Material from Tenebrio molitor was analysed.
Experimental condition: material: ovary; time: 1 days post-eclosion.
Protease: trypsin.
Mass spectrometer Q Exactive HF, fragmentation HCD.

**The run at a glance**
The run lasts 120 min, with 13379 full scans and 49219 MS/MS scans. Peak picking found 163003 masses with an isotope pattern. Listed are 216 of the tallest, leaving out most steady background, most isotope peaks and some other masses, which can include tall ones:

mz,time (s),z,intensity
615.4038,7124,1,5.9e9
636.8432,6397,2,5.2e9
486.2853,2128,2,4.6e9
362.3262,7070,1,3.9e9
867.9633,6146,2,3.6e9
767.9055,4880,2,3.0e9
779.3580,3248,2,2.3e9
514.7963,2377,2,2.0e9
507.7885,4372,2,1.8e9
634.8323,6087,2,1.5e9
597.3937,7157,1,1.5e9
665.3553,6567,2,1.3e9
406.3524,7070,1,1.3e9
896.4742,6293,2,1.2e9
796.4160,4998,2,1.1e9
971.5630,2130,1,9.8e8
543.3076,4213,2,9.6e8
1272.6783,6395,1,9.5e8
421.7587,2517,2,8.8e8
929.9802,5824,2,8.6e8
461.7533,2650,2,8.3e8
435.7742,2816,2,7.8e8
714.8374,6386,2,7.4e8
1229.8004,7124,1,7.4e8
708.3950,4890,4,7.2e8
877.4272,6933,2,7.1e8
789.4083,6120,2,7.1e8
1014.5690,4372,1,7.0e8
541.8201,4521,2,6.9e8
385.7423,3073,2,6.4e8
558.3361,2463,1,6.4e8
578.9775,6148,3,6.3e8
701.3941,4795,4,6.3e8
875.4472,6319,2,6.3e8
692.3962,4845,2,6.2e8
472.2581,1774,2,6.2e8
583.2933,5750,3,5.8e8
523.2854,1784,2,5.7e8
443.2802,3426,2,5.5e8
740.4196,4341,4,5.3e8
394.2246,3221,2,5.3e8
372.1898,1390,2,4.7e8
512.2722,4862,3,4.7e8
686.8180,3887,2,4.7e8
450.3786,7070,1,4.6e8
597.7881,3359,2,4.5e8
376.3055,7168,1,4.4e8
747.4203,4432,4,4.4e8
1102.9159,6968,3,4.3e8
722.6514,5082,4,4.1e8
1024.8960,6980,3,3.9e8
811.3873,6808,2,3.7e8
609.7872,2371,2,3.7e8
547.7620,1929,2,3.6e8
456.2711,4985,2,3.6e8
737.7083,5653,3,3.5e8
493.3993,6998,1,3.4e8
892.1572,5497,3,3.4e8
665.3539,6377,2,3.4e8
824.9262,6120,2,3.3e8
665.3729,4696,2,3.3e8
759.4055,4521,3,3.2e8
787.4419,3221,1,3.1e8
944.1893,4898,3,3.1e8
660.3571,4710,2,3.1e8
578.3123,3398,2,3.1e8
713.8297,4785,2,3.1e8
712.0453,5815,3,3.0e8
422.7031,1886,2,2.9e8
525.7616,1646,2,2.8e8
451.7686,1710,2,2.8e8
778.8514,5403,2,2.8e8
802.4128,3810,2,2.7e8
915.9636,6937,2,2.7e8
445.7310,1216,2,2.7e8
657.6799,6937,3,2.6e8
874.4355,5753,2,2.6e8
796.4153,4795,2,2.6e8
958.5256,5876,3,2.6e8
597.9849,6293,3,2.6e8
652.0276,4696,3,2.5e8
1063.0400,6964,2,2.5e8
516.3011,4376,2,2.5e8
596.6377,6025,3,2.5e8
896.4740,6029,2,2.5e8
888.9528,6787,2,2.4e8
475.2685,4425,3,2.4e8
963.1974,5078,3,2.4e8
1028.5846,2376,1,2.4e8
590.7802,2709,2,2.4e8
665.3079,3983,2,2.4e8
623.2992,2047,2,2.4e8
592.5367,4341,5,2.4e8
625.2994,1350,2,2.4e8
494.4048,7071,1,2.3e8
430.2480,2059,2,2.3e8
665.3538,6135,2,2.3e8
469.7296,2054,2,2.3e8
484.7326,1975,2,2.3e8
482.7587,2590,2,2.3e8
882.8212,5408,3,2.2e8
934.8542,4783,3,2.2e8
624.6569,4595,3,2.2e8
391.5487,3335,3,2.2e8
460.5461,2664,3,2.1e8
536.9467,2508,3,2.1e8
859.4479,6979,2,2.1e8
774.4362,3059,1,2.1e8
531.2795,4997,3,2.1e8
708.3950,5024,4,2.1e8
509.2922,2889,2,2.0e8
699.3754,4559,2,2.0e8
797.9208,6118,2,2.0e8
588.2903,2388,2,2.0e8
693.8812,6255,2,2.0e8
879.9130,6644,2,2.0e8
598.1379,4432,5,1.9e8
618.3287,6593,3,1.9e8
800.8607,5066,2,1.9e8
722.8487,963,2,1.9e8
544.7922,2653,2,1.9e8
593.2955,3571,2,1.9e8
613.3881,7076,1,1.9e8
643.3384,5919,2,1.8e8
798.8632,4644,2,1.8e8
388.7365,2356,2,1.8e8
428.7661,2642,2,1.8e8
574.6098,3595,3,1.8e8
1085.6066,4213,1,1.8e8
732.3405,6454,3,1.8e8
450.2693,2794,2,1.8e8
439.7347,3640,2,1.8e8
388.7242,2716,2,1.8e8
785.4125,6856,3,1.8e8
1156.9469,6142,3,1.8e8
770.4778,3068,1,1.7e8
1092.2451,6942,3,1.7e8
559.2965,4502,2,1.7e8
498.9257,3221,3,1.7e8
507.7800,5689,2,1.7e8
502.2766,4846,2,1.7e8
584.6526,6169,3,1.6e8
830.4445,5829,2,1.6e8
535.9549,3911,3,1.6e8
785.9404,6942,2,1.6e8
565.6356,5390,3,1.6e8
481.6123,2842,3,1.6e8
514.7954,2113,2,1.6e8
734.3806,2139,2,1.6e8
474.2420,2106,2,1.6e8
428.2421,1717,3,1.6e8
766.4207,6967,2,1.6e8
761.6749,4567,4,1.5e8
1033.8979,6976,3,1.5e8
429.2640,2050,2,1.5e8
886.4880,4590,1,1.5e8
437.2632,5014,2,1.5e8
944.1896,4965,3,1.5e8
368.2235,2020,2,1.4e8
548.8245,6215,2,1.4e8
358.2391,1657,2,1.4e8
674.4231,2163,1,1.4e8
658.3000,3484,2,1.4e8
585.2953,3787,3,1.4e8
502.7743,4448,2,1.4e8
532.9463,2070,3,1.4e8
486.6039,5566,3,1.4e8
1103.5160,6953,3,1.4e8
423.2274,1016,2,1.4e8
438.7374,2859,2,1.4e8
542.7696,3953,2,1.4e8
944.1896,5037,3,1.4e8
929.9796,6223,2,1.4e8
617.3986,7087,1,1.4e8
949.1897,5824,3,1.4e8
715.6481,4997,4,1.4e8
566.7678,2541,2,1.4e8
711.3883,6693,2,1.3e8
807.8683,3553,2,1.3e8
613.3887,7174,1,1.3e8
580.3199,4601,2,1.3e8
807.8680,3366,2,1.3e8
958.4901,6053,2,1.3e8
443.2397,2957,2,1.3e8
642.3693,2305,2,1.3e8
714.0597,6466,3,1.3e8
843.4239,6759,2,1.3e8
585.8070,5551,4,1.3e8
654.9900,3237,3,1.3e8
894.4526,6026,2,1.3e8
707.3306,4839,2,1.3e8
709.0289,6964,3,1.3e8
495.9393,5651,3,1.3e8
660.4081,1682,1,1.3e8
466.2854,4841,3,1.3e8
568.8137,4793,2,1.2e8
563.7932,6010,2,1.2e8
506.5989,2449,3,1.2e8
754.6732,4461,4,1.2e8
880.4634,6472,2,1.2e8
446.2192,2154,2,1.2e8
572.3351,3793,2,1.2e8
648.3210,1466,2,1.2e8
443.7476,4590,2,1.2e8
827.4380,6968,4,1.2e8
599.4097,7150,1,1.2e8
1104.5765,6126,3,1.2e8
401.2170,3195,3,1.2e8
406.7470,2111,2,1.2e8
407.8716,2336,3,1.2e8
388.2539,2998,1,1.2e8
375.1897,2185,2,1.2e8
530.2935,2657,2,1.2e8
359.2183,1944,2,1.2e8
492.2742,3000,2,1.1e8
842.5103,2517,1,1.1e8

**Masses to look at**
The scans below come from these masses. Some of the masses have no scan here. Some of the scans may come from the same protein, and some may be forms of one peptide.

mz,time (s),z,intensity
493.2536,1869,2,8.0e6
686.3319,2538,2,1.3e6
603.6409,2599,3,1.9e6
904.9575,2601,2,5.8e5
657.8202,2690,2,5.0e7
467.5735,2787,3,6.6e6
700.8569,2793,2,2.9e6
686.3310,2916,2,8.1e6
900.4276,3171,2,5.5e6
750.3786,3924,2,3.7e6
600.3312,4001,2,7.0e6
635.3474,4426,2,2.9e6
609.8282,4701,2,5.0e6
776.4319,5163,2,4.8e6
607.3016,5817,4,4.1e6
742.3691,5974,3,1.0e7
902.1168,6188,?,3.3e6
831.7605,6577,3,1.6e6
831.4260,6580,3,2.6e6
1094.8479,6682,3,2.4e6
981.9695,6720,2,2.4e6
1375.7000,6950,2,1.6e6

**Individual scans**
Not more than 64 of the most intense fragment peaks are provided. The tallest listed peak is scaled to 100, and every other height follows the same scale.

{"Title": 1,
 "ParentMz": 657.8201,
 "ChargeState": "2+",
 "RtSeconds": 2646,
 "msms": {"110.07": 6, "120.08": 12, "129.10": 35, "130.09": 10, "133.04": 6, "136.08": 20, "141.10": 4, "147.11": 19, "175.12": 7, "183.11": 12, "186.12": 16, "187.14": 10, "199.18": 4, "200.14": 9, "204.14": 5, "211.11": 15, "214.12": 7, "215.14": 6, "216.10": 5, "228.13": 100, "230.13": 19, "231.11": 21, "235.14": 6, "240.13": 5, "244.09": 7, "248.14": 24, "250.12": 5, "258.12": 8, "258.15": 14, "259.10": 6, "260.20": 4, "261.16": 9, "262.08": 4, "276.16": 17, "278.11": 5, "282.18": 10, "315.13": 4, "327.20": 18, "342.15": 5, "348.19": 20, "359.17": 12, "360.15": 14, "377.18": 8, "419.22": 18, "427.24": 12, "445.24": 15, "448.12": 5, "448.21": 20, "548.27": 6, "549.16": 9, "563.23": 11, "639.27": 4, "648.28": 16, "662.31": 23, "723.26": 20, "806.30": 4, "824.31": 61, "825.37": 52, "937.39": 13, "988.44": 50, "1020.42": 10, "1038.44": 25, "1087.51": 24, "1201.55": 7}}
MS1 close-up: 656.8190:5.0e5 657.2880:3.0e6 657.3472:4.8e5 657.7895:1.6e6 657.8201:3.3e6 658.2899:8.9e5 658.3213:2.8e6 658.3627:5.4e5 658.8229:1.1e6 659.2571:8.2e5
Possible identities:
1) INVYYNEASGGK (0.99)
Source protein: Tubulin beta chain (GEV33_009963, A0A8J6H6I7)
Matched peaks: 147.11 y(1) | 204.14 y(2) | 261.16 y(3) | 348.19 y(4) | 419.22 y(5) | 548.27 y(6) | 662.31 y(7) | 825.37 y(8) | 988.44 y(9) | 1087.51 y(10) | 1201.55 y(11) | 228.13 b(2) | 327.20 b(3) | 129.10 y(1)-H2O | 130.09 y(1)-NH3 | 186.12 y(2)-H2O | 211.11 b(2)-NH3 | 200.14 a(2) | 214.12 int. NV | 216.10 int. ASG | 244.09 int. NE | 250.12 int. YN-CO | 278.11 int. YN | 315.13 int. NEA | 136.08 Imm-Y
Probably co-isolated: QFTITC(cam)DGDEK [z=2] - 377.18 b(3) | 448.21 y(4) | 563.23 y(5) | 723.26 y(6) | 824.31 y(7) | 937.39 y(8) | 1038.44 y(9)

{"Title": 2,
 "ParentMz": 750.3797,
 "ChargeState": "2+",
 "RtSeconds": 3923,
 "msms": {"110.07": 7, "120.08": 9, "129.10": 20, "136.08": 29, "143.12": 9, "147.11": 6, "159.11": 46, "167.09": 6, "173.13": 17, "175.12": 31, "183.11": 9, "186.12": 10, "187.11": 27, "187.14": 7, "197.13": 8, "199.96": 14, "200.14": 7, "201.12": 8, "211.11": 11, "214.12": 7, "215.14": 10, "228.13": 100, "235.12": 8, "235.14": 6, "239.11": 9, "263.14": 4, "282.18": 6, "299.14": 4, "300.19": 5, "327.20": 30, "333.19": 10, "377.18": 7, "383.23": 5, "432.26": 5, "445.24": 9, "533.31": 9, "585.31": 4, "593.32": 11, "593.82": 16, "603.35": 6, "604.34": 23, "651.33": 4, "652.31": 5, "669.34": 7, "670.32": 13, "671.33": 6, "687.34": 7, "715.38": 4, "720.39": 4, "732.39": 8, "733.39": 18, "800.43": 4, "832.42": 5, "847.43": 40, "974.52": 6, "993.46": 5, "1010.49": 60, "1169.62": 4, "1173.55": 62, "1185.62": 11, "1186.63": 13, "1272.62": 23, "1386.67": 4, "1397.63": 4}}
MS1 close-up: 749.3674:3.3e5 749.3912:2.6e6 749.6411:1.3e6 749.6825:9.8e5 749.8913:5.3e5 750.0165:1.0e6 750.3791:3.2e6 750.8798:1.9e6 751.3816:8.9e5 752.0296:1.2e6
Possible identities:
1) INVYYNEATVASR (0.99)
Source protein: a variant or close relative of Tubulin beta chain (GEV33_009963, A0A8J6H6I7)
Matched peaks: 175.12 y(1) | 333.19 y(3) | 432.26 y(4) | 533.31 y(5) | 604.34 y(6) | 733.39 y(7) | 847.43 y(8) | 1010.49 y(9) | 1173.55 y(10) | 1272.62 y(11) | 1386.67 y(12) | 228.13 b(2) | 327.20 b(3) | 715.38 y(7)-H2O | 993.46 y(9)-NH3 | 211.11 b(2)-NH3 | 200.14 a(2) | 173.13 int. TV-CO | 183.11 int. TV-H2O | 186.12 int. NV-CO | 201.12 int. TV | 214.12 int. NV | 235.14 int. VY-CO | 263.14 int. VY | 377.18 int. NVY | 136.08 Imm-Y

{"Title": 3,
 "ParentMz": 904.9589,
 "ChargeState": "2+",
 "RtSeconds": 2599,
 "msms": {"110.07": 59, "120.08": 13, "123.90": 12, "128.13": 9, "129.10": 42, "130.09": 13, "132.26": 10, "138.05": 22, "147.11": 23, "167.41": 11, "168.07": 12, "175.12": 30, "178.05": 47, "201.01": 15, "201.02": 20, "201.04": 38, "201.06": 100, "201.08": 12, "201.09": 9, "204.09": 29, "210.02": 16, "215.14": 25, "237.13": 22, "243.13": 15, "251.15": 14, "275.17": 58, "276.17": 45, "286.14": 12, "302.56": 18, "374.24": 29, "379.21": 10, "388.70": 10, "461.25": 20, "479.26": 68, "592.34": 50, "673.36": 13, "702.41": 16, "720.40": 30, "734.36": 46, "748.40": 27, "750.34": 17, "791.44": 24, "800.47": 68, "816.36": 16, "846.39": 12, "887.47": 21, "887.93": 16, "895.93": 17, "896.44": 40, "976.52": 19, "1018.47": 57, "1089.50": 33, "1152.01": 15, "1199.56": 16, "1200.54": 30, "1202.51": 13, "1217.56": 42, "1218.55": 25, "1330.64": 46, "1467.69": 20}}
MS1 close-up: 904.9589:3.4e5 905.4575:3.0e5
Possible identities:
1) EIVHLQAGQC(cam)GNQVGAK (0.99)
Source protein: a variant or close relative of Tubulin beta chain (GEV33_009963, A0A8J6H6I7)
Matched peaks: 147.11 y(1) | 275.17 y(3) | 374.24 y(4) | 673.36 y(7) | 1018.47 y(10) | 1089.50 y(11) | 1217.56 y(12) | 1330.64 y(13) | 1467.69 y(14) | 734.36 y(14) 2+ | 243.13 b(2) | 479.26 b(4) | 592.34 b(5) | 720.40 b(6) | 791.44 b(7) | 976.52 b(9) | 129.10 y(1)-H2O | 130.09 y(1)-NH3 | 816.36 y(8)-NH3 | 1200.54 y(12)-NH3 | 461.25 b(4)-H2O | 215.14 a(2) | 896.44 precursor-NH3 2+ | 237.13 int. VH | 251.15 int. HL | 110.07 Imm-H

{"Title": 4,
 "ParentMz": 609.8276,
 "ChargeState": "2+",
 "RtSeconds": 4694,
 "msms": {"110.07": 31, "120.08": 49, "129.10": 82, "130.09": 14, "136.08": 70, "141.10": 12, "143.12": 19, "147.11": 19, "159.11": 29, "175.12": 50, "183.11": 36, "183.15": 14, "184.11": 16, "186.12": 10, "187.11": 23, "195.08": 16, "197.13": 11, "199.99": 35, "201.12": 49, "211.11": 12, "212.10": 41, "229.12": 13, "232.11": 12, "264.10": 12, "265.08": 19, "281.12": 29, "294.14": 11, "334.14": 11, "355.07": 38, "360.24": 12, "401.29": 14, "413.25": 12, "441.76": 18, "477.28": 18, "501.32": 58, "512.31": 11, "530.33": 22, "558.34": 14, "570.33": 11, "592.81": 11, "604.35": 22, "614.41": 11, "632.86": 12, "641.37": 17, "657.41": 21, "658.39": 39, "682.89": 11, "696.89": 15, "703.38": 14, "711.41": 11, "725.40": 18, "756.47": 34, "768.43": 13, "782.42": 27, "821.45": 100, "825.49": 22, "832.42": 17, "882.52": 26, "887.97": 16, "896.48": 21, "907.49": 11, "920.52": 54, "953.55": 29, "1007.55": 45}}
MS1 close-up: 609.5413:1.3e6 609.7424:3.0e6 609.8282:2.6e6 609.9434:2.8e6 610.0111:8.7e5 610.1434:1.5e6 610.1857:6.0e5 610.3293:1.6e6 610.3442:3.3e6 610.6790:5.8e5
Possible identities:
1) NPSVYQELLR (0.99)
Source protein: Ubiquilin-like protein (GEV33_011920, A0A8J6HA28)
Matched peaks: 175.12 y(1) | 401.29 y(3) | 530.33 y(4) | 658.39 y(5) | 821.45 y(6) | 920.52 y(7) | 1007.55 y(8) | 212.10 b(2) | 195.08 b(2)-NH3 | 281.12 b(3)-H2O | 184.11 a(2) | 136.08 Imm-Y

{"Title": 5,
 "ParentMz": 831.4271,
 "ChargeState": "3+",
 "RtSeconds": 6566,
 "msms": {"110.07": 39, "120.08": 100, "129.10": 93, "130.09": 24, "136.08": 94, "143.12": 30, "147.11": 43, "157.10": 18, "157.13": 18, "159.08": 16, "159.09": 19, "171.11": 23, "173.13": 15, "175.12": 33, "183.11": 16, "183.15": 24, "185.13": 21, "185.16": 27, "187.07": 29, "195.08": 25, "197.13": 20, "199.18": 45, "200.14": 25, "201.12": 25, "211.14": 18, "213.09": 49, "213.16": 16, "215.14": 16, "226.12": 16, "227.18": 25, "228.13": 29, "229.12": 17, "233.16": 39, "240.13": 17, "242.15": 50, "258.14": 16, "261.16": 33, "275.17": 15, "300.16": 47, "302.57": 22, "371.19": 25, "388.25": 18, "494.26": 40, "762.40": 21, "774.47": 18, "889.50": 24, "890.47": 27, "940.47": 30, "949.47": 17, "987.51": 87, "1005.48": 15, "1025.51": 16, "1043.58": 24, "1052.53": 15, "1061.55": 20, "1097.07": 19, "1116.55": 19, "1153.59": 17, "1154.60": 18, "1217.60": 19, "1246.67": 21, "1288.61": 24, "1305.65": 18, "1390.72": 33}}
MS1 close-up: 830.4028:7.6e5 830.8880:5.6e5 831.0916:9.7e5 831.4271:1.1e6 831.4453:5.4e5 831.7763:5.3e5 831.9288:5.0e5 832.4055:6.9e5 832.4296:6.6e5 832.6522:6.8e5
Possible identities:
1) DAIAAGIFNDLGSGSNVDVC(cam)VIRK at M+1 (0.90)
Source protein: Ubiquilin-like protein (GEV33_011920, A0A8J6HA28)
Matched peaks: 147.11 y(1) | 774.47 y(6) | 889.50 y(7) | 1246.67 y(11) | 1390.72 y(13) | 940.47 y(17) 2+ | 1025.51 y(19) 2+ | 187.07 b(2) | 300.16 b(3) | 371.19 b(4) | 129.10 y(1)-H2O | 130.09 y(1)-NH3 | 200.14 y(3)-NH3 2+ | 1052.53 y(20)-NH3 2+ | 159.08 a(2) | 240.13 int. LGS-H2O | 242.15 int. AGI | 258.14 int. LGS | 120.08 Imm-F

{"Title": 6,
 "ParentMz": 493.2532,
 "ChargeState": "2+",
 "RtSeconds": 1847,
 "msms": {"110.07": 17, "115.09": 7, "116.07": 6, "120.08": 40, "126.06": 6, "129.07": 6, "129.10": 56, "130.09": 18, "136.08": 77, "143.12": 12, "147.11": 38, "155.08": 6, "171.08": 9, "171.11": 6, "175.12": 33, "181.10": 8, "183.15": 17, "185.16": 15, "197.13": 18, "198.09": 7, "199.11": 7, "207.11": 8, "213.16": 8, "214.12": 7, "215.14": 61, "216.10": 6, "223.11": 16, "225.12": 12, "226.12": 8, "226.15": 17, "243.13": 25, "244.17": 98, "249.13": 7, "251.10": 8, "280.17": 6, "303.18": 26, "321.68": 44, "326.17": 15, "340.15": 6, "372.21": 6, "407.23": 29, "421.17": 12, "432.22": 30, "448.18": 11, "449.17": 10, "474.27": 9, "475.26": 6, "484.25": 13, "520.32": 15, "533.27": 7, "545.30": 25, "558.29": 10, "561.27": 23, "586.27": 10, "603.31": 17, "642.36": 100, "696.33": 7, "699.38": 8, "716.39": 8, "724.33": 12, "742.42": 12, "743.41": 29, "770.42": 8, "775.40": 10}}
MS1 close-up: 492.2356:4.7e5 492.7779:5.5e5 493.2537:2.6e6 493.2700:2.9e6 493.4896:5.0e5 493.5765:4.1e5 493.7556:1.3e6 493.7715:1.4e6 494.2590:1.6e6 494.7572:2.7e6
Possible identities:
1) QSSYLYPK (0.99)
Source protein: Ubiquilin-like protein (GEV33_011920, A0A8J6HA28)
Matched peaks: 147.11 y(1) | 244.17 y(2) | 407.23 y(3) | 520.32 y(4) | 770.42 y(6) | 216.10 b(2) | 129.10 y(1)-H2O | 130.09 y(1)-NH3 | 226.15 y(2)-H2O | 198.09 b(2)-H2O | 448.18 b(4)-H2O | 449.17 b(4)-NH3 | 561.27 b(5)-H2O | 724.33 b(6)-H2O | 484.25 precursor-H2O 2+ | 136.08 Imm-Y

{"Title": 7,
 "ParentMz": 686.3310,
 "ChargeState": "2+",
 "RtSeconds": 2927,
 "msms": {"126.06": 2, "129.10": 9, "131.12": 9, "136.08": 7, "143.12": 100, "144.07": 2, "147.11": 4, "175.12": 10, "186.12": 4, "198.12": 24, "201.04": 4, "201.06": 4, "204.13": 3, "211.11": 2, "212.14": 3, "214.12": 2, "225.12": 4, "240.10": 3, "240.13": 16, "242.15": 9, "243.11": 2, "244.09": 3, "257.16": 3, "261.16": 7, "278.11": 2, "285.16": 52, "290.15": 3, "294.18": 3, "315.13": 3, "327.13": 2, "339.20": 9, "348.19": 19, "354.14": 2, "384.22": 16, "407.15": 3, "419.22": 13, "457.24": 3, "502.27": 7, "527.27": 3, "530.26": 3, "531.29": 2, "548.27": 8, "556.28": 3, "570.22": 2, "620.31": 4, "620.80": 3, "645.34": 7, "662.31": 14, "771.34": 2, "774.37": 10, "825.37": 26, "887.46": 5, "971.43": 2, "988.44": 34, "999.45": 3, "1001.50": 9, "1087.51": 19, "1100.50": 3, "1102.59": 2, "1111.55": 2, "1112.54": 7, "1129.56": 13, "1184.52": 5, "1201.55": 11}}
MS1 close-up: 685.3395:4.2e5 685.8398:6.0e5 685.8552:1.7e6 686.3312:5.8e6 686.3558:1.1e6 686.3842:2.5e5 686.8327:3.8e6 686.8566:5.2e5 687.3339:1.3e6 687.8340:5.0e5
Relative to scan 1, the neutral mass is about 57.02 Da heavier. Shared peaks include that scan's y(4), y(5), y(6), y(7), y(8), y(9), y(10) and y(11). Moved by the same mass: scan 1's b(2) to 285.16, b(3) to 384.22.
Possible identities:
1) (cam)-INVYYNEASGGK (0.85)
Source protein: Tubulin beta chain (GEV33_009963, A0A8J6H6I7)
Matched peaks: 147.11 y(1) | 204.13 y(2) | 261.16 y(3) | 348.19 y(4) | 419.22 y(5) | 548.27 y(6) | 662.31 y(7) | 825.37 y(8) | 988.44 y(9) | 1087.51 y(10) | 1201.55 y(11) | 285.16 b(2) | 384.22 b(3) | 129.10 y(1)-H2O | 186.12 y(2)-H2O | 1184.52 y(11)-NH3 | 530.26 b(4)-NH3 | 143.12 a(1) | 257.16 a(2) | 214.12 int. NV | 244.09 int. NE | 278.11 int. YN | 315.13 int. NEA | 327.13 int. YY | 407.15 int. YNE | 570.22 int. YYNE | 136.08 Imm-Y

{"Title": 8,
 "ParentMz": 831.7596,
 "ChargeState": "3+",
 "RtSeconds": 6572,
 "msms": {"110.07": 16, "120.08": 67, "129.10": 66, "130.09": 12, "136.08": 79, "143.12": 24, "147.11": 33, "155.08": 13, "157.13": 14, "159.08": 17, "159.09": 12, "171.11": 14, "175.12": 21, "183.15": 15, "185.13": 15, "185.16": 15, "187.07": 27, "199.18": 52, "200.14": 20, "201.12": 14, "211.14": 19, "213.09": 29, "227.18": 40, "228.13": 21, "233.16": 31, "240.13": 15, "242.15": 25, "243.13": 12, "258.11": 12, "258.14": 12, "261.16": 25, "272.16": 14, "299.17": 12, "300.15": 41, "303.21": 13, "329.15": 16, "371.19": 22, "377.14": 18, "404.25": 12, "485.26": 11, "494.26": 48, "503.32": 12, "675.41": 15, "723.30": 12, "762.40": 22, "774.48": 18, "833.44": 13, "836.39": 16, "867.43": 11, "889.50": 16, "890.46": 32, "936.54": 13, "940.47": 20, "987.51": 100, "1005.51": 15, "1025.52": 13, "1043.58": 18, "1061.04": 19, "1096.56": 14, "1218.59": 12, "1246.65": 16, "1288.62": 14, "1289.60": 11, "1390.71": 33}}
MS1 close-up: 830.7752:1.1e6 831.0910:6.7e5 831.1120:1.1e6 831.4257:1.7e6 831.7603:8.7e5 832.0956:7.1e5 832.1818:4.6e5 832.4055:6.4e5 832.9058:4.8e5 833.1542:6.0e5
Possible identities:
1) DAIAAGIFNDLGSGSNVDVC(cam)VIRK at M+2 (0.99)
Source protein: Ubiquilin-like protein (GEV33_011920, A0A8J6HA28)
Matched peaks: 147.11 y(1) | 303.21 y(2) | 889.50 y(7) | 1246.65 y(11) | 1390.71 y(13) | 940.47 y(17) 2+ | 1025.52 y(19) 2+ | 1061.04 y(20) 2+ | 1096.56 y(21) 2+ | 187.07 b(2) | 300.15 b(3) | 371.19 b(4) | 129.10 y(1)-H2O | 130.09 y(1)-NH3 | 200.14 y(3)-NH3 2+ | 159.08 a(2) | 272.16 a(3) | 240.13 int. LGS-H2O | 242.15 int. AGI | 258.14 int. LGS | 329.15 int. NVD | 377.14 int. FND | 120.08 Imm-F

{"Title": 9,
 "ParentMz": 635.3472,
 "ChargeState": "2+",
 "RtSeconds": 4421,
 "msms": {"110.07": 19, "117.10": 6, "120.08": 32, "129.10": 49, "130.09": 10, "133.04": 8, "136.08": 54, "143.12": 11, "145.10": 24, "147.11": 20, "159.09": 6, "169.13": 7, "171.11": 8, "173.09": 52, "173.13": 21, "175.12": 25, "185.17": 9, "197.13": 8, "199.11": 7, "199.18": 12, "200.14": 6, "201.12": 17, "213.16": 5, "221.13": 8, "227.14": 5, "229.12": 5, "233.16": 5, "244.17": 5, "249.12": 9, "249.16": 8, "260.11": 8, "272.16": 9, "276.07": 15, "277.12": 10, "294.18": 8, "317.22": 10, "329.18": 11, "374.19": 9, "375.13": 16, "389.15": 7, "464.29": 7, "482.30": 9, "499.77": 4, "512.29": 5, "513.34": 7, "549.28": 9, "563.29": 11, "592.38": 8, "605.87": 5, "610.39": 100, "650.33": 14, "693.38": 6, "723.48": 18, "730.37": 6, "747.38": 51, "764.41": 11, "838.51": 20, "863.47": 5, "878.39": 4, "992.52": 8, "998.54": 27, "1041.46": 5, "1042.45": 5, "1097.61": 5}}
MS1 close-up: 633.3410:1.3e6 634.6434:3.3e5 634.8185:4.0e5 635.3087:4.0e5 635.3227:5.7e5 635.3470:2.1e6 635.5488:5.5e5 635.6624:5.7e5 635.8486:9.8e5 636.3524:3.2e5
Possible identities:
1) TAVC(cam)DIPPVGLK (0.99)
Source protein: a variant or close relative of Tubulin beta chain (GEV33_009963, A0A8J6H6I7)
Matched peaks: 147.11 y(1) | 317.22 y(3) | 513.34 y(5) | 610.39 y(6) | 723.48 y(7) | 838.51 y(8) | 998.54 y(9) | 499.77 y(9) 2+ | 1097.61 y(10) | 173.09 b(2) | 272.16 b(3) | 129.10 y(1)-H2O | 130.09 y(1)-NH3 | 145.10 a(2) | 244.17 a(3) | 294.18 int. PPV | 375.13 int. VC(cam)D | 389.15 int. C(cam)DI | 464.29 int. PPVGL | 133.04 Imm-C(cam)

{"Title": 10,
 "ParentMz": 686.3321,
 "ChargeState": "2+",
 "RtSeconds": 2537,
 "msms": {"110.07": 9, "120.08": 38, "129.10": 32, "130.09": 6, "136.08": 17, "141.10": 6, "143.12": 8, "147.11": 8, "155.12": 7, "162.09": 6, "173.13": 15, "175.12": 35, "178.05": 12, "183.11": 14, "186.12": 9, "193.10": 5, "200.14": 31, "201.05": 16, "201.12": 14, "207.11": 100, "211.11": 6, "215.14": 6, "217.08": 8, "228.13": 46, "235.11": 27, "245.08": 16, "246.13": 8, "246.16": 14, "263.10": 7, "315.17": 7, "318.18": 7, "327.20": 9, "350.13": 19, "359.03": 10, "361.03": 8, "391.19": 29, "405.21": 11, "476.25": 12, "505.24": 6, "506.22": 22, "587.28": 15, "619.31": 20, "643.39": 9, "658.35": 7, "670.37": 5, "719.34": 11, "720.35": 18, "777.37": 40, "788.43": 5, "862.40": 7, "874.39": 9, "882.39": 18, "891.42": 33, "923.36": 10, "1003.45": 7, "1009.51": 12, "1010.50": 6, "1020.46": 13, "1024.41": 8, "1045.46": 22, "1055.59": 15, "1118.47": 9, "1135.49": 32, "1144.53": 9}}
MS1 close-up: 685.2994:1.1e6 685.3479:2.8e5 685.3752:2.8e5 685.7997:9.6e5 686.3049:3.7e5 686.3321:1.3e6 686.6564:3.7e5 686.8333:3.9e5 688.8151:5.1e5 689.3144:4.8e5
Possible identities: none found

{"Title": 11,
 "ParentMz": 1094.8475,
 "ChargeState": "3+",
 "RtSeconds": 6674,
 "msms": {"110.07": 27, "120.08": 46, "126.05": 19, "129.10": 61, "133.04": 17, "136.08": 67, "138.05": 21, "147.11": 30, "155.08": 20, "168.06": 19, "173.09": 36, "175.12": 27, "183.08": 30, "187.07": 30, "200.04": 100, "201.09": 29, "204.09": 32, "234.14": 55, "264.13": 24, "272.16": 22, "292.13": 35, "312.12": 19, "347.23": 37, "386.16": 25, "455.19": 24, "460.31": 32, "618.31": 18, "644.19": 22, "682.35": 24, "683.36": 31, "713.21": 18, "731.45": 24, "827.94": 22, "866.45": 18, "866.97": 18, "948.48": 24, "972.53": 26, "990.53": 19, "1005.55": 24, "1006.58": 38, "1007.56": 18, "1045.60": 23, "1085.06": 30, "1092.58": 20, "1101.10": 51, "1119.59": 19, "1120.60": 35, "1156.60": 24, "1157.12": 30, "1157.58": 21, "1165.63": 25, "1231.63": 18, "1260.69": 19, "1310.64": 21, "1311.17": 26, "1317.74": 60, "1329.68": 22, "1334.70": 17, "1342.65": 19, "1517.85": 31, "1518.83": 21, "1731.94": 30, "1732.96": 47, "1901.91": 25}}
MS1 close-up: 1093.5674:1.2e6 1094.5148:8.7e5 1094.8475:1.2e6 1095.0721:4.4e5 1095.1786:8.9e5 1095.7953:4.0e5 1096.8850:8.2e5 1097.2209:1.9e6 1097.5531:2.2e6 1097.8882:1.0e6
Possible identities:
1) EAEGC(cam)DC(cam)MQGFQLTHSLGGGTGSGLGTLLISK at M+1 (0.85)
Source protein: a variant or close relative of Tubulin beta chain (GEV33_009963, A0A8J6H6I7)
Matched peaks: 147.11 y(1) | 234.14 y(2) | 347.23 y(3) | 460.31 y(4) | 731.45 y(7) | 1260.69 y(14) | 1317.74 y(15) | 1517.85 y(17) | 827.94 y(18) 2+ | 1101.10 y(23) 2+ | 1310.64 y(26) 2+ | 201.09 b(2) | 129.10 y(1)-H2O | 990.53 y(21)-NH3 2+ | 1092.58 y(23)-NH3 2+ | 1156.60 y(24)-NH3 2+ | 183.08 b(2)-H2O | 312.12 b(3)-H2O | 644.19 b(6)-H2O | 173.09 a(2) | 272.16 int. LGT | 110.07 Imm-H | 120.08 Imm-F | 133.04 Imm-C(cam)

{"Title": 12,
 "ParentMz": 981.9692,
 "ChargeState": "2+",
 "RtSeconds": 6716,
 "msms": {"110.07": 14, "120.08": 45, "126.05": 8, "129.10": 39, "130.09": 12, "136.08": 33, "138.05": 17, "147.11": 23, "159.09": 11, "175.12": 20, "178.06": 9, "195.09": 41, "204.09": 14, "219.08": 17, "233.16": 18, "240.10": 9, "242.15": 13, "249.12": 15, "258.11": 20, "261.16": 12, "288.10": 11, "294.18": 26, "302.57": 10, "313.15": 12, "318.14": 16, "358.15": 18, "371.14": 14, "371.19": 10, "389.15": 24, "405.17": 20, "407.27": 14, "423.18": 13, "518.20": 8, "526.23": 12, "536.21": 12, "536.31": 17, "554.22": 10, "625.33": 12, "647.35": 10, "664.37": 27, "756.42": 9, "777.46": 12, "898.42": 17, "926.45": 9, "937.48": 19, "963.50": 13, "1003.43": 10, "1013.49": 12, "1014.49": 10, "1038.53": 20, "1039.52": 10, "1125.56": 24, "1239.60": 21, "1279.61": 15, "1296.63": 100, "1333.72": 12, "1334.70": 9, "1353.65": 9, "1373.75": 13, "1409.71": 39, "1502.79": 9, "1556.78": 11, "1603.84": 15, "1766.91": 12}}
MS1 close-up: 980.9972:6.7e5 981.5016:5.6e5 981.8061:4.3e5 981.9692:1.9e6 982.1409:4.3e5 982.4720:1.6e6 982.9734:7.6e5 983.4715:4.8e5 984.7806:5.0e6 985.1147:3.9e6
Possible identities:
1) MSSTFIGNSTC(cam)IQELFK (0.99)
Source protein: a variant or close relative of Tubulin beta chain (GEV33_009963, A0A8J6H6I7)
Matched peaks: 147.11 y(1) | 294.18 y(2) | 407.27 y(3) | 536.31 y(4) | 664.37 y(5) | 777.46 y(6) | 937.48 y(7) | 1038.53 y(8) | 1125.56 y(9) | 1239.60 y(10) | 1296.63 y(11) | 1409.71 y(12) | 1556.78 y(13) | 219.08 b(2) | 554.22 b(5) | 129.10 y(1)-H2O | 130.09 y(1)-NH3 | 647.35 y(5)-NH3 | 1279.61 y(11)-NH3 | 288.10 b(3)-H2O | 389.15 b(4)-H2O | 536.21 b(5)-H2O | 526.23 a(5) | 233.16 int. FI-CO | 240.10 int. QE-H2O | 242.15 int. IQ | 249.12 int. TF | 258.11 int. QE | 261.16 int. FI | 371.19 int. IQE | 120.08 Imm-F

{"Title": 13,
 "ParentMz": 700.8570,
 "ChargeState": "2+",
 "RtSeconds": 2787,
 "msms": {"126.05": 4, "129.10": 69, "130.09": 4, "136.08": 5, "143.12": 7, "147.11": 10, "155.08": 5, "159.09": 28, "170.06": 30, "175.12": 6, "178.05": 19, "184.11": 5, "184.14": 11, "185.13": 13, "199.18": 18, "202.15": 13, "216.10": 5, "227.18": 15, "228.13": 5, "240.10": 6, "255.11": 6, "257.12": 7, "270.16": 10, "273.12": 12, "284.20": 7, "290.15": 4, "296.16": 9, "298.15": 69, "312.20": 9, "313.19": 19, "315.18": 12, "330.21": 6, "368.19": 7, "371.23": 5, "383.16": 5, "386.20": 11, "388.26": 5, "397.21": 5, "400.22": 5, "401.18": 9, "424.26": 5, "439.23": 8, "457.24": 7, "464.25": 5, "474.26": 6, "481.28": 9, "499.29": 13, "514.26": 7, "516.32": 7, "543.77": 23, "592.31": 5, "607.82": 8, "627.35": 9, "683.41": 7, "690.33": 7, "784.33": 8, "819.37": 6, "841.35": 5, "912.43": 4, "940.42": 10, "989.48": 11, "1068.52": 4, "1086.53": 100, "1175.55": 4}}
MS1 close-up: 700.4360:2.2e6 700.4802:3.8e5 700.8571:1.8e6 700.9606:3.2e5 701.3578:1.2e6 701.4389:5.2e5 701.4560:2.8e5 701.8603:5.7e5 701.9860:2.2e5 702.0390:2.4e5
Possible identities:
1) WKPGLEEEEGVK (0.99)
Source protein: Ubiquilin-like protein (GEV33_011920, A0A8J6HA28)
Matched peaks: 147.11 y(1) | 690.33 y(6) | 819.37 y(7) | 989.48 y(9) | 1086.53 y(10) | 543.77 y(10) 2+ | 607.82 y(11) 2+ | 315.18 b(2) | 129.10 y(1)-H2O | 130.09 y(1)-NH3 | 1068.52 y(10)-H2O | 298.15 b(2)-NH3 | 397.21 int. PGLE | 159.09 Imm-W

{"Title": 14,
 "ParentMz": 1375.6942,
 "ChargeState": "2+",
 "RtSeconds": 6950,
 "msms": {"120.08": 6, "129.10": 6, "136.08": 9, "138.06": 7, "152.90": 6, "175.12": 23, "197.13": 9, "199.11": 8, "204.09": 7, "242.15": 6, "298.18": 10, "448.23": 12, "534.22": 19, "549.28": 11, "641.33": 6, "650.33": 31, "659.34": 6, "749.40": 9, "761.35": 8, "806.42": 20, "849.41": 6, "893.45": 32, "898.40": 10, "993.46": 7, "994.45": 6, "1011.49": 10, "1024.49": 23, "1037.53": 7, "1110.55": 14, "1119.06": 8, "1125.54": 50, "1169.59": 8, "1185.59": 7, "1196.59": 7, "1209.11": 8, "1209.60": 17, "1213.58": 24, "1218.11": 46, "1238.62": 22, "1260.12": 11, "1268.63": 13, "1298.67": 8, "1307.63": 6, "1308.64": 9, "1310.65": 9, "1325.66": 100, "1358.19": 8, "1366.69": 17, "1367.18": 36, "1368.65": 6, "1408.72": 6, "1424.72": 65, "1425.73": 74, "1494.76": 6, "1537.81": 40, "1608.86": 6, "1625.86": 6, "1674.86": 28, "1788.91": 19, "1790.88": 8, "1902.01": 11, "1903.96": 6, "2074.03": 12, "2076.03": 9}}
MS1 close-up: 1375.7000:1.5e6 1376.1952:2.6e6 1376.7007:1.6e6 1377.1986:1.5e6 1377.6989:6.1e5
Possible identities:
1) LTTPTYGDLNHLVSLTMSGVTTC(cam)LR (0.99)
Source protein: Tubulin beta chain (GEV33_009963, A0A8J6H6I7)
Matched peaks: 175.12 y(1) | 448.23 y(3) | 549.28 y(4) | 650.33 y(5) | 749.40 y(6) | 806.42 y(7) | 893.45 y(8) | 1024.49 y(9) | 1125.54 y(10) | 1238.62 y(11) | 1325.66 y(12) | 1424.72 y(13) | 1537.81 y(14) | 1674.86 y(15) | 1788.91 y(16) | 1902.01 y(17) | 2074.03 y(19) | 1037.53 y(19) 2+ | 1119.06 y(20) 2+ | 1169.59 y(21) 2+ | 1218.11 y(22) 2+ | 1268.63 y(23) 2+ | 849.41 b(8) | 1213.58 b(11) | 1425.73 b(13) | 1625.86 b(15) | 1307.63 y(12)-H2O | 1110.55 y(20)-NH3 2+ | 1209.11 y(22)-H2O 2+ | 1209.60 y(22)-NH3 2+ | 1260.12 y(23)-NH3 2+ | 1310.65 y(24)-NH3 2+ | 197.13 b(2)-H2O | 298.18 b(3)-H2O | 659.34 b(6)-H2O | 1308.64 b(12)-H2O | 1408.72 b(13)-NH3 | 1494.76 b(14)-H2O | 1185.59 a(11) | 1366.69 precursor-H2O 2+ | 1367.18 precursor-NH3 2+ | 199.11 int. TP | 534.22 int. PTYGD | 136.08 Imm-Y

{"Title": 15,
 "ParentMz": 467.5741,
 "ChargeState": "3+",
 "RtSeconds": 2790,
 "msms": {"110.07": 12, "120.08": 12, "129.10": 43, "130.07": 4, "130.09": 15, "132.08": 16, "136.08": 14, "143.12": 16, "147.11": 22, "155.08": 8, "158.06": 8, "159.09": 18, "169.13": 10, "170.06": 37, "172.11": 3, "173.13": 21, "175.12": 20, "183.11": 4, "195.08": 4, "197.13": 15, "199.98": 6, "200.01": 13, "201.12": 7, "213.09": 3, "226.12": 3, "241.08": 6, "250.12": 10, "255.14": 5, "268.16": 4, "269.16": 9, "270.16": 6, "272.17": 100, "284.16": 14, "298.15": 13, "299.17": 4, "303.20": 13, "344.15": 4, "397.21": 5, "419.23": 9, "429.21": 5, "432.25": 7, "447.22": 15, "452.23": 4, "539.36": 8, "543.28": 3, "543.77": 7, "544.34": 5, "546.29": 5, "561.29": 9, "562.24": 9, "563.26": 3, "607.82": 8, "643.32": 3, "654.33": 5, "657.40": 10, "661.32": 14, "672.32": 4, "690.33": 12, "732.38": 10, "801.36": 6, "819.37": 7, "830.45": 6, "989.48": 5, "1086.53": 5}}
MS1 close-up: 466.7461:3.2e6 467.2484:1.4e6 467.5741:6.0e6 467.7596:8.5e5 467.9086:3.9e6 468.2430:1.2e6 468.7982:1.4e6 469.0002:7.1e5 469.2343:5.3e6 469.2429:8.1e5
The same neutral mass as scan 13, in a different charge state and at about the same time. Recurring here: scan 13's y(1), y(6), y(7), y(9), y(10), y(10) 2+ and y(11) 2+.
Possible identities:
1) WKPGLEEEEGVK (0.99)
Source protein: Ubiquilin-like protein (GEV33_011920, A0A8J6HA28)
Matched peaks: 147.11 y(1) | 303.20 y(3) | 432.25 y(4) | 561.29 y(5) | 690.33 y(6) | 819.37 y(7) | 989.48 y(9) | 1086.53 y(10) | 543.77 y(10) 2+ | 607.82 y(11) 2+ | 129.10 y(1)-H2O | 130.09 y(1)-NH3 | 543.28 y(5)-H2O | 672.32 y(6)-H2O | 801.36 y(7)-H2O | 298.15 b(2)-NH3 | 452.23 b(4)-NH3 | 268.16 int. PGL | 397.21 int. PGLE | 159.09 Imm-W

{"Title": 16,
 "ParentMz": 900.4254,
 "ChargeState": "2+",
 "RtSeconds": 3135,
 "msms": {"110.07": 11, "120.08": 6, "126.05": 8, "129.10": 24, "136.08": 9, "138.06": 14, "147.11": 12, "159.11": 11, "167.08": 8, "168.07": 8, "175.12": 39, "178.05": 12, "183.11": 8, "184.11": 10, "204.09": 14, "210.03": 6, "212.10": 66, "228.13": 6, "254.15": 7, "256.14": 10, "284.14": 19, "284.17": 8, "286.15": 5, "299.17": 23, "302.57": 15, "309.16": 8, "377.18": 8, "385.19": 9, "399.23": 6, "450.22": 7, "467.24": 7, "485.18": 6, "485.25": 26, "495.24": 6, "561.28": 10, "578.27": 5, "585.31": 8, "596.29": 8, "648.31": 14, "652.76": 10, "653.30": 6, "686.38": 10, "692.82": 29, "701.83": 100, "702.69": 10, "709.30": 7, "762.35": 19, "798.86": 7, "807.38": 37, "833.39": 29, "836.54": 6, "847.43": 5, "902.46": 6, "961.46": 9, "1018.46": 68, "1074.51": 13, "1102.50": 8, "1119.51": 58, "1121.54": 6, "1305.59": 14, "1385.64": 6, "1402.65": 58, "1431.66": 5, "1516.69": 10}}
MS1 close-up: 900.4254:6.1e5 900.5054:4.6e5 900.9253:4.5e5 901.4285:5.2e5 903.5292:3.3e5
Possible identities:
1) SVPNPWTGQANSGSQNR (0.99)
Source protein: Ubiquilin-like protein (GEV33_011920, A0A8J6HA28)
Matched peaks: 175.12 y(1) | 561.28 y(5) | 648.31 y(6) | 762.35 y(7) | 833.39 y(8) | 961.46 y(9) | 1018.46 y(10) | 1119.51 y(11) | 1305.59 y(12) | 653.30 y(12) 2+ | 1402.65 y(13) | 701.83 y(13) 2+ | 1516.69 y(14) | 807.38 y(15) 2+ | 1102.50 y(11)-NH3 | 1385.64 y(13)-NH3 | 692.82 y(13)-H2O 2+ | 798.86 y(15)-NH3 2+ | 159.11 a(2) | 184.11 int. PN-CO | 212.10 int. PN | 256.14 int. PW-CO | 284.14 int. PW | 309.16 int. PNP | 385.19 int. PWT | 495.24 int. PNPW | 596.29 int. PNPWT

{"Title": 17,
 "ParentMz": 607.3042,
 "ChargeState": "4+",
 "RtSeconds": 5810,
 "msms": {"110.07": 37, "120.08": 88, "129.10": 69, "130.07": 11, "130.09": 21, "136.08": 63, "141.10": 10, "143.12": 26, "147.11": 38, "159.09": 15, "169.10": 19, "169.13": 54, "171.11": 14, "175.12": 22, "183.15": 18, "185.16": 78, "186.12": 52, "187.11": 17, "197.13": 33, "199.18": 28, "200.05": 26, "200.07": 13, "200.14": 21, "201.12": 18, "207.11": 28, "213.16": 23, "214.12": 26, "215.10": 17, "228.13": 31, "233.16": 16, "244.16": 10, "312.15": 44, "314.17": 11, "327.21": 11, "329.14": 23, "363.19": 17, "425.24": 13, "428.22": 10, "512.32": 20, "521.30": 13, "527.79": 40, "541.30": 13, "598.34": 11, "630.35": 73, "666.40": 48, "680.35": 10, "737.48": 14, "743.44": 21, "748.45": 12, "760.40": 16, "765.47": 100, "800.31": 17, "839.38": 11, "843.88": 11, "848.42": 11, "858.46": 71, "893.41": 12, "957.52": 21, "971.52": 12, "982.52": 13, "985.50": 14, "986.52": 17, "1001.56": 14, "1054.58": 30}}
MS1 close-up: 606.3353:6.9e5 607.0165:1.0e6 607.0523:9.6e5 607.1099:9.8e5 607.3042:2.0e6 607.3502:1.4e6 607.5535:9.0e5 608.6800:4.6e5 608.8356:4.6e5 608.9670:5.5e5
Possible identities:
1) VINVDVVDVAVHHVEPEHMDTA at M+1 (0.65)
Source protein: Ubiquilin-like protein (GEV33_011920, A0A8J6HA28), if the peptide is right
Matched peaks: 800.31 y(7) | 843.88 y(15) 2+ | 893.41 y(16) 2+ | 213.16 b(2) | 327.21 b(3) | 541.30 b(5) | 185.16 a(2) | 110.07 Imm-H

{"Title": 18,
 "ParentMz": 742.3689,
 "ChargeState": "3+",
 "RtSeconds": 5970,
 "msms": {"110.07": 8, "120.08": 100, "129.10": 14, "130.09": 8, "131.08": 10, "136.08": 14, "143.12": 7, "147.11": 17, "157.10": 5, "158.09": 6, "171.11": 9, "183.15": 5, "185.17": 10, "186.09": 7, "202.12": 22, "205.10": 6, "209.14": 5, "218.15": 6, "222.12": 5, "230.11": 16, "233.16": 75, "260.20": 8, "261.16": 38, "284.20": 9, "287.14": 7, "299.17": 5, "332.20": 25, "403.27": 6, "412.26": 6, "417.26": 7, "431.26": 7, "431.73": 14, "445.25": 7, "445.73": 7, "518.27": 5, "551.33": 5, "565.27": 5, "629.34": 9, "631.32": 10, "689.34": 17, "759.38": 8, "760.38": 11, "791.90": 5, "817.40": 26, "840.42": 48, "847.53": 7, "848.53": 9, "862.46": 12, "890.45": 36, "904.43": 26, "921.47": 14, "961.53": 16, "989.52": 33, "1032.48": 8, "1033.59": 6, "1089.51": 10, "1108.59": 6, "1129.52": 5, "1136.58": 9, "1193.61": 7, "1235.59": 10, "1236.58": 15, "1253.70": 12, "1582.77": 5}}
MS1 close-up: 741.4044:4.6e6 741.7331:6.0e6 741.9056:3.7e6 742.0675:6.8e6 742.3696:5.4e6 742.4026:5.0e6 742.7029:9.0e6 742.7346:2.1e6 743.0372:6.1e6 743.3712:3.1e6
Possible identities:
1) LFRPDNFVFGQSGAGNNWAK (0.50)
2) IFRPDNFVFGQSGAGNNWAK (0.50)
The sequence fits with Ile and with Leu.
Source protein: Tubulin beta chain (GEV33_009963, A0A8J6H6I7)
Matched peaks for the leading candidate: 147.11 y(1) | 218.15 y(2) | 518.27 y(4) | 689.34 y(6) | 760.38 y(7) | 817.40 y(8) | 904.43 y(9) | 1032.48 y(10) | 1089.51 y(11) | 1236.58 y(12) | 261.16 b(2) | 417.26 b(3) | 629.34 b(5) | 890.45 b(7) | 445.73 b(7) 2+ | 989.52 b(8) | 1136.58 b(9) | 1193.61 b(10) | 129.10 y(1)-H2O | 130.09 y(1)-NH3 | 233.16 a(2) | 862.46 a(7) | 961.53 a(8) | 1108.59 a(9) | 158.09 int. GQ-CO | 186.09 int. GQ | 205.10 int. FG | 120.08 Imm-F

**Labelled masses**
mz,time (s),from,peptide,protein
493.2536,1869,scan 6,QSSYLYPK,Ubiquilin-like protein (A0A8J6HA28)
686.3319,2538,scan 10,unlabelled,-
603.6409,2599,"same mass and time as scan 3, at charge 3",EIVHLQAGQC(cam)GNQVGAK,a variant or close relative of Tubulin beta chain (A0A8J6H6I7)
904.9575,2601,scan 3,EIVHLQAGQC(cam)GNQVGAK,a variant or close relative of Tubulin beta chain (A0A8J6H6I7)
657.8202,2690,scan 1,INVYYNEASGGK,Tubulin beta chain (A0A8J6H6I7)
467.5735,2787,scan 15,WKPGLEEEEGVK,Ubiquilin-like protein (A0A8J6HA28)
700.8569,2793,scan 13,WKPGLEEEEGVK,Ubiquilin-like protein (A0A8J6HA28)
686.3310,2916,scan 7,(cam)-INVYYNEASGGK,Tubulin beta chain (A0A8J6H6I7)
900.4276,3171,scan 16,SVPNPWTGQANSGSQNR,Ubiquilin-like protein (A0A8J6HA28)
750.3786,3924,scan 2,INVYYNEATVASR,a variant or close relative of Tubulin beta chain (A0A8J6H6I7)
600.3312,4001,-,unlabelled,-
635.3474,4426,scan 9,TAVC(cam)DIPPVGLK,a variant or close relative of Tubulin beta chain (A0A8J6H6I7)
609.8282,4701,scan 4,NPSVYQELLR,Ubiquilin-like protein (A0A8J6HA28)
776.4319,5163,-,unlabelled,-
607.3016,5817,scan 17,VINVDVVDVAVHHVEPEHMDTA at M+1 (uncertain),"Ubiquilin-like protein (A0A8J6HA28), if the peptide is right"
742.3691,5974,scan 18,LFRPDNFVFGQSGAGNNWAK (I or L uncertain),Tubulin beta chain (A0A8J6H6I7)
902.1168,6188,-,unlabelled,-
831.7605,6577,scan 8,DAIAAGIFNDLGSGSNVDVC(cam)VIRK at M+2,Ubiquilin-like protein (A0A8J6HA28)
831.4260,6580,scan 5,DAIAAGIFNDLGSGSNVDVC(cam)VIRK at M+1,Ubiquilin-like protein (A0A8J6HA28)
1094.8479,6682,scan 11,EAEGC(cam)DC(cam)MQGFQLTHSLGGGTGSGLGTLLISK at M+1,a variant or close relative of Tubulin beta chain (A0A8J6H6I7)
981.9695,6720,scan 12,MSSTFIGNSTC(cam)IQELFK,a variant or close relative of Tubulin beta chain (A0A8J6H6I7)
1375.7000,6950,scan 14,LTTPTYGDLNHLVSLTMSGVTTC(cam)LR,Tubulin beta chain (A0A8J6H6I7)

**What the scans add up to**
- Scans 1, 2, 3, 7, 9, 11, 12, 14 and 18: 8 peptides of Tubulin beta chain (GEV33_009963, A0A8J6H6I7) or of its close relatives.
- Scans 4, 5, 6, 8, 13, 15 and 16: 5 peptides of Ubiquilin-like protein (GEV33_011920, A0A8J6HA28). These scans cover residues 218-227, 288-304, 677-688, 692-715 and 734-741 of its 772 residues. Scan 17 may belong here too.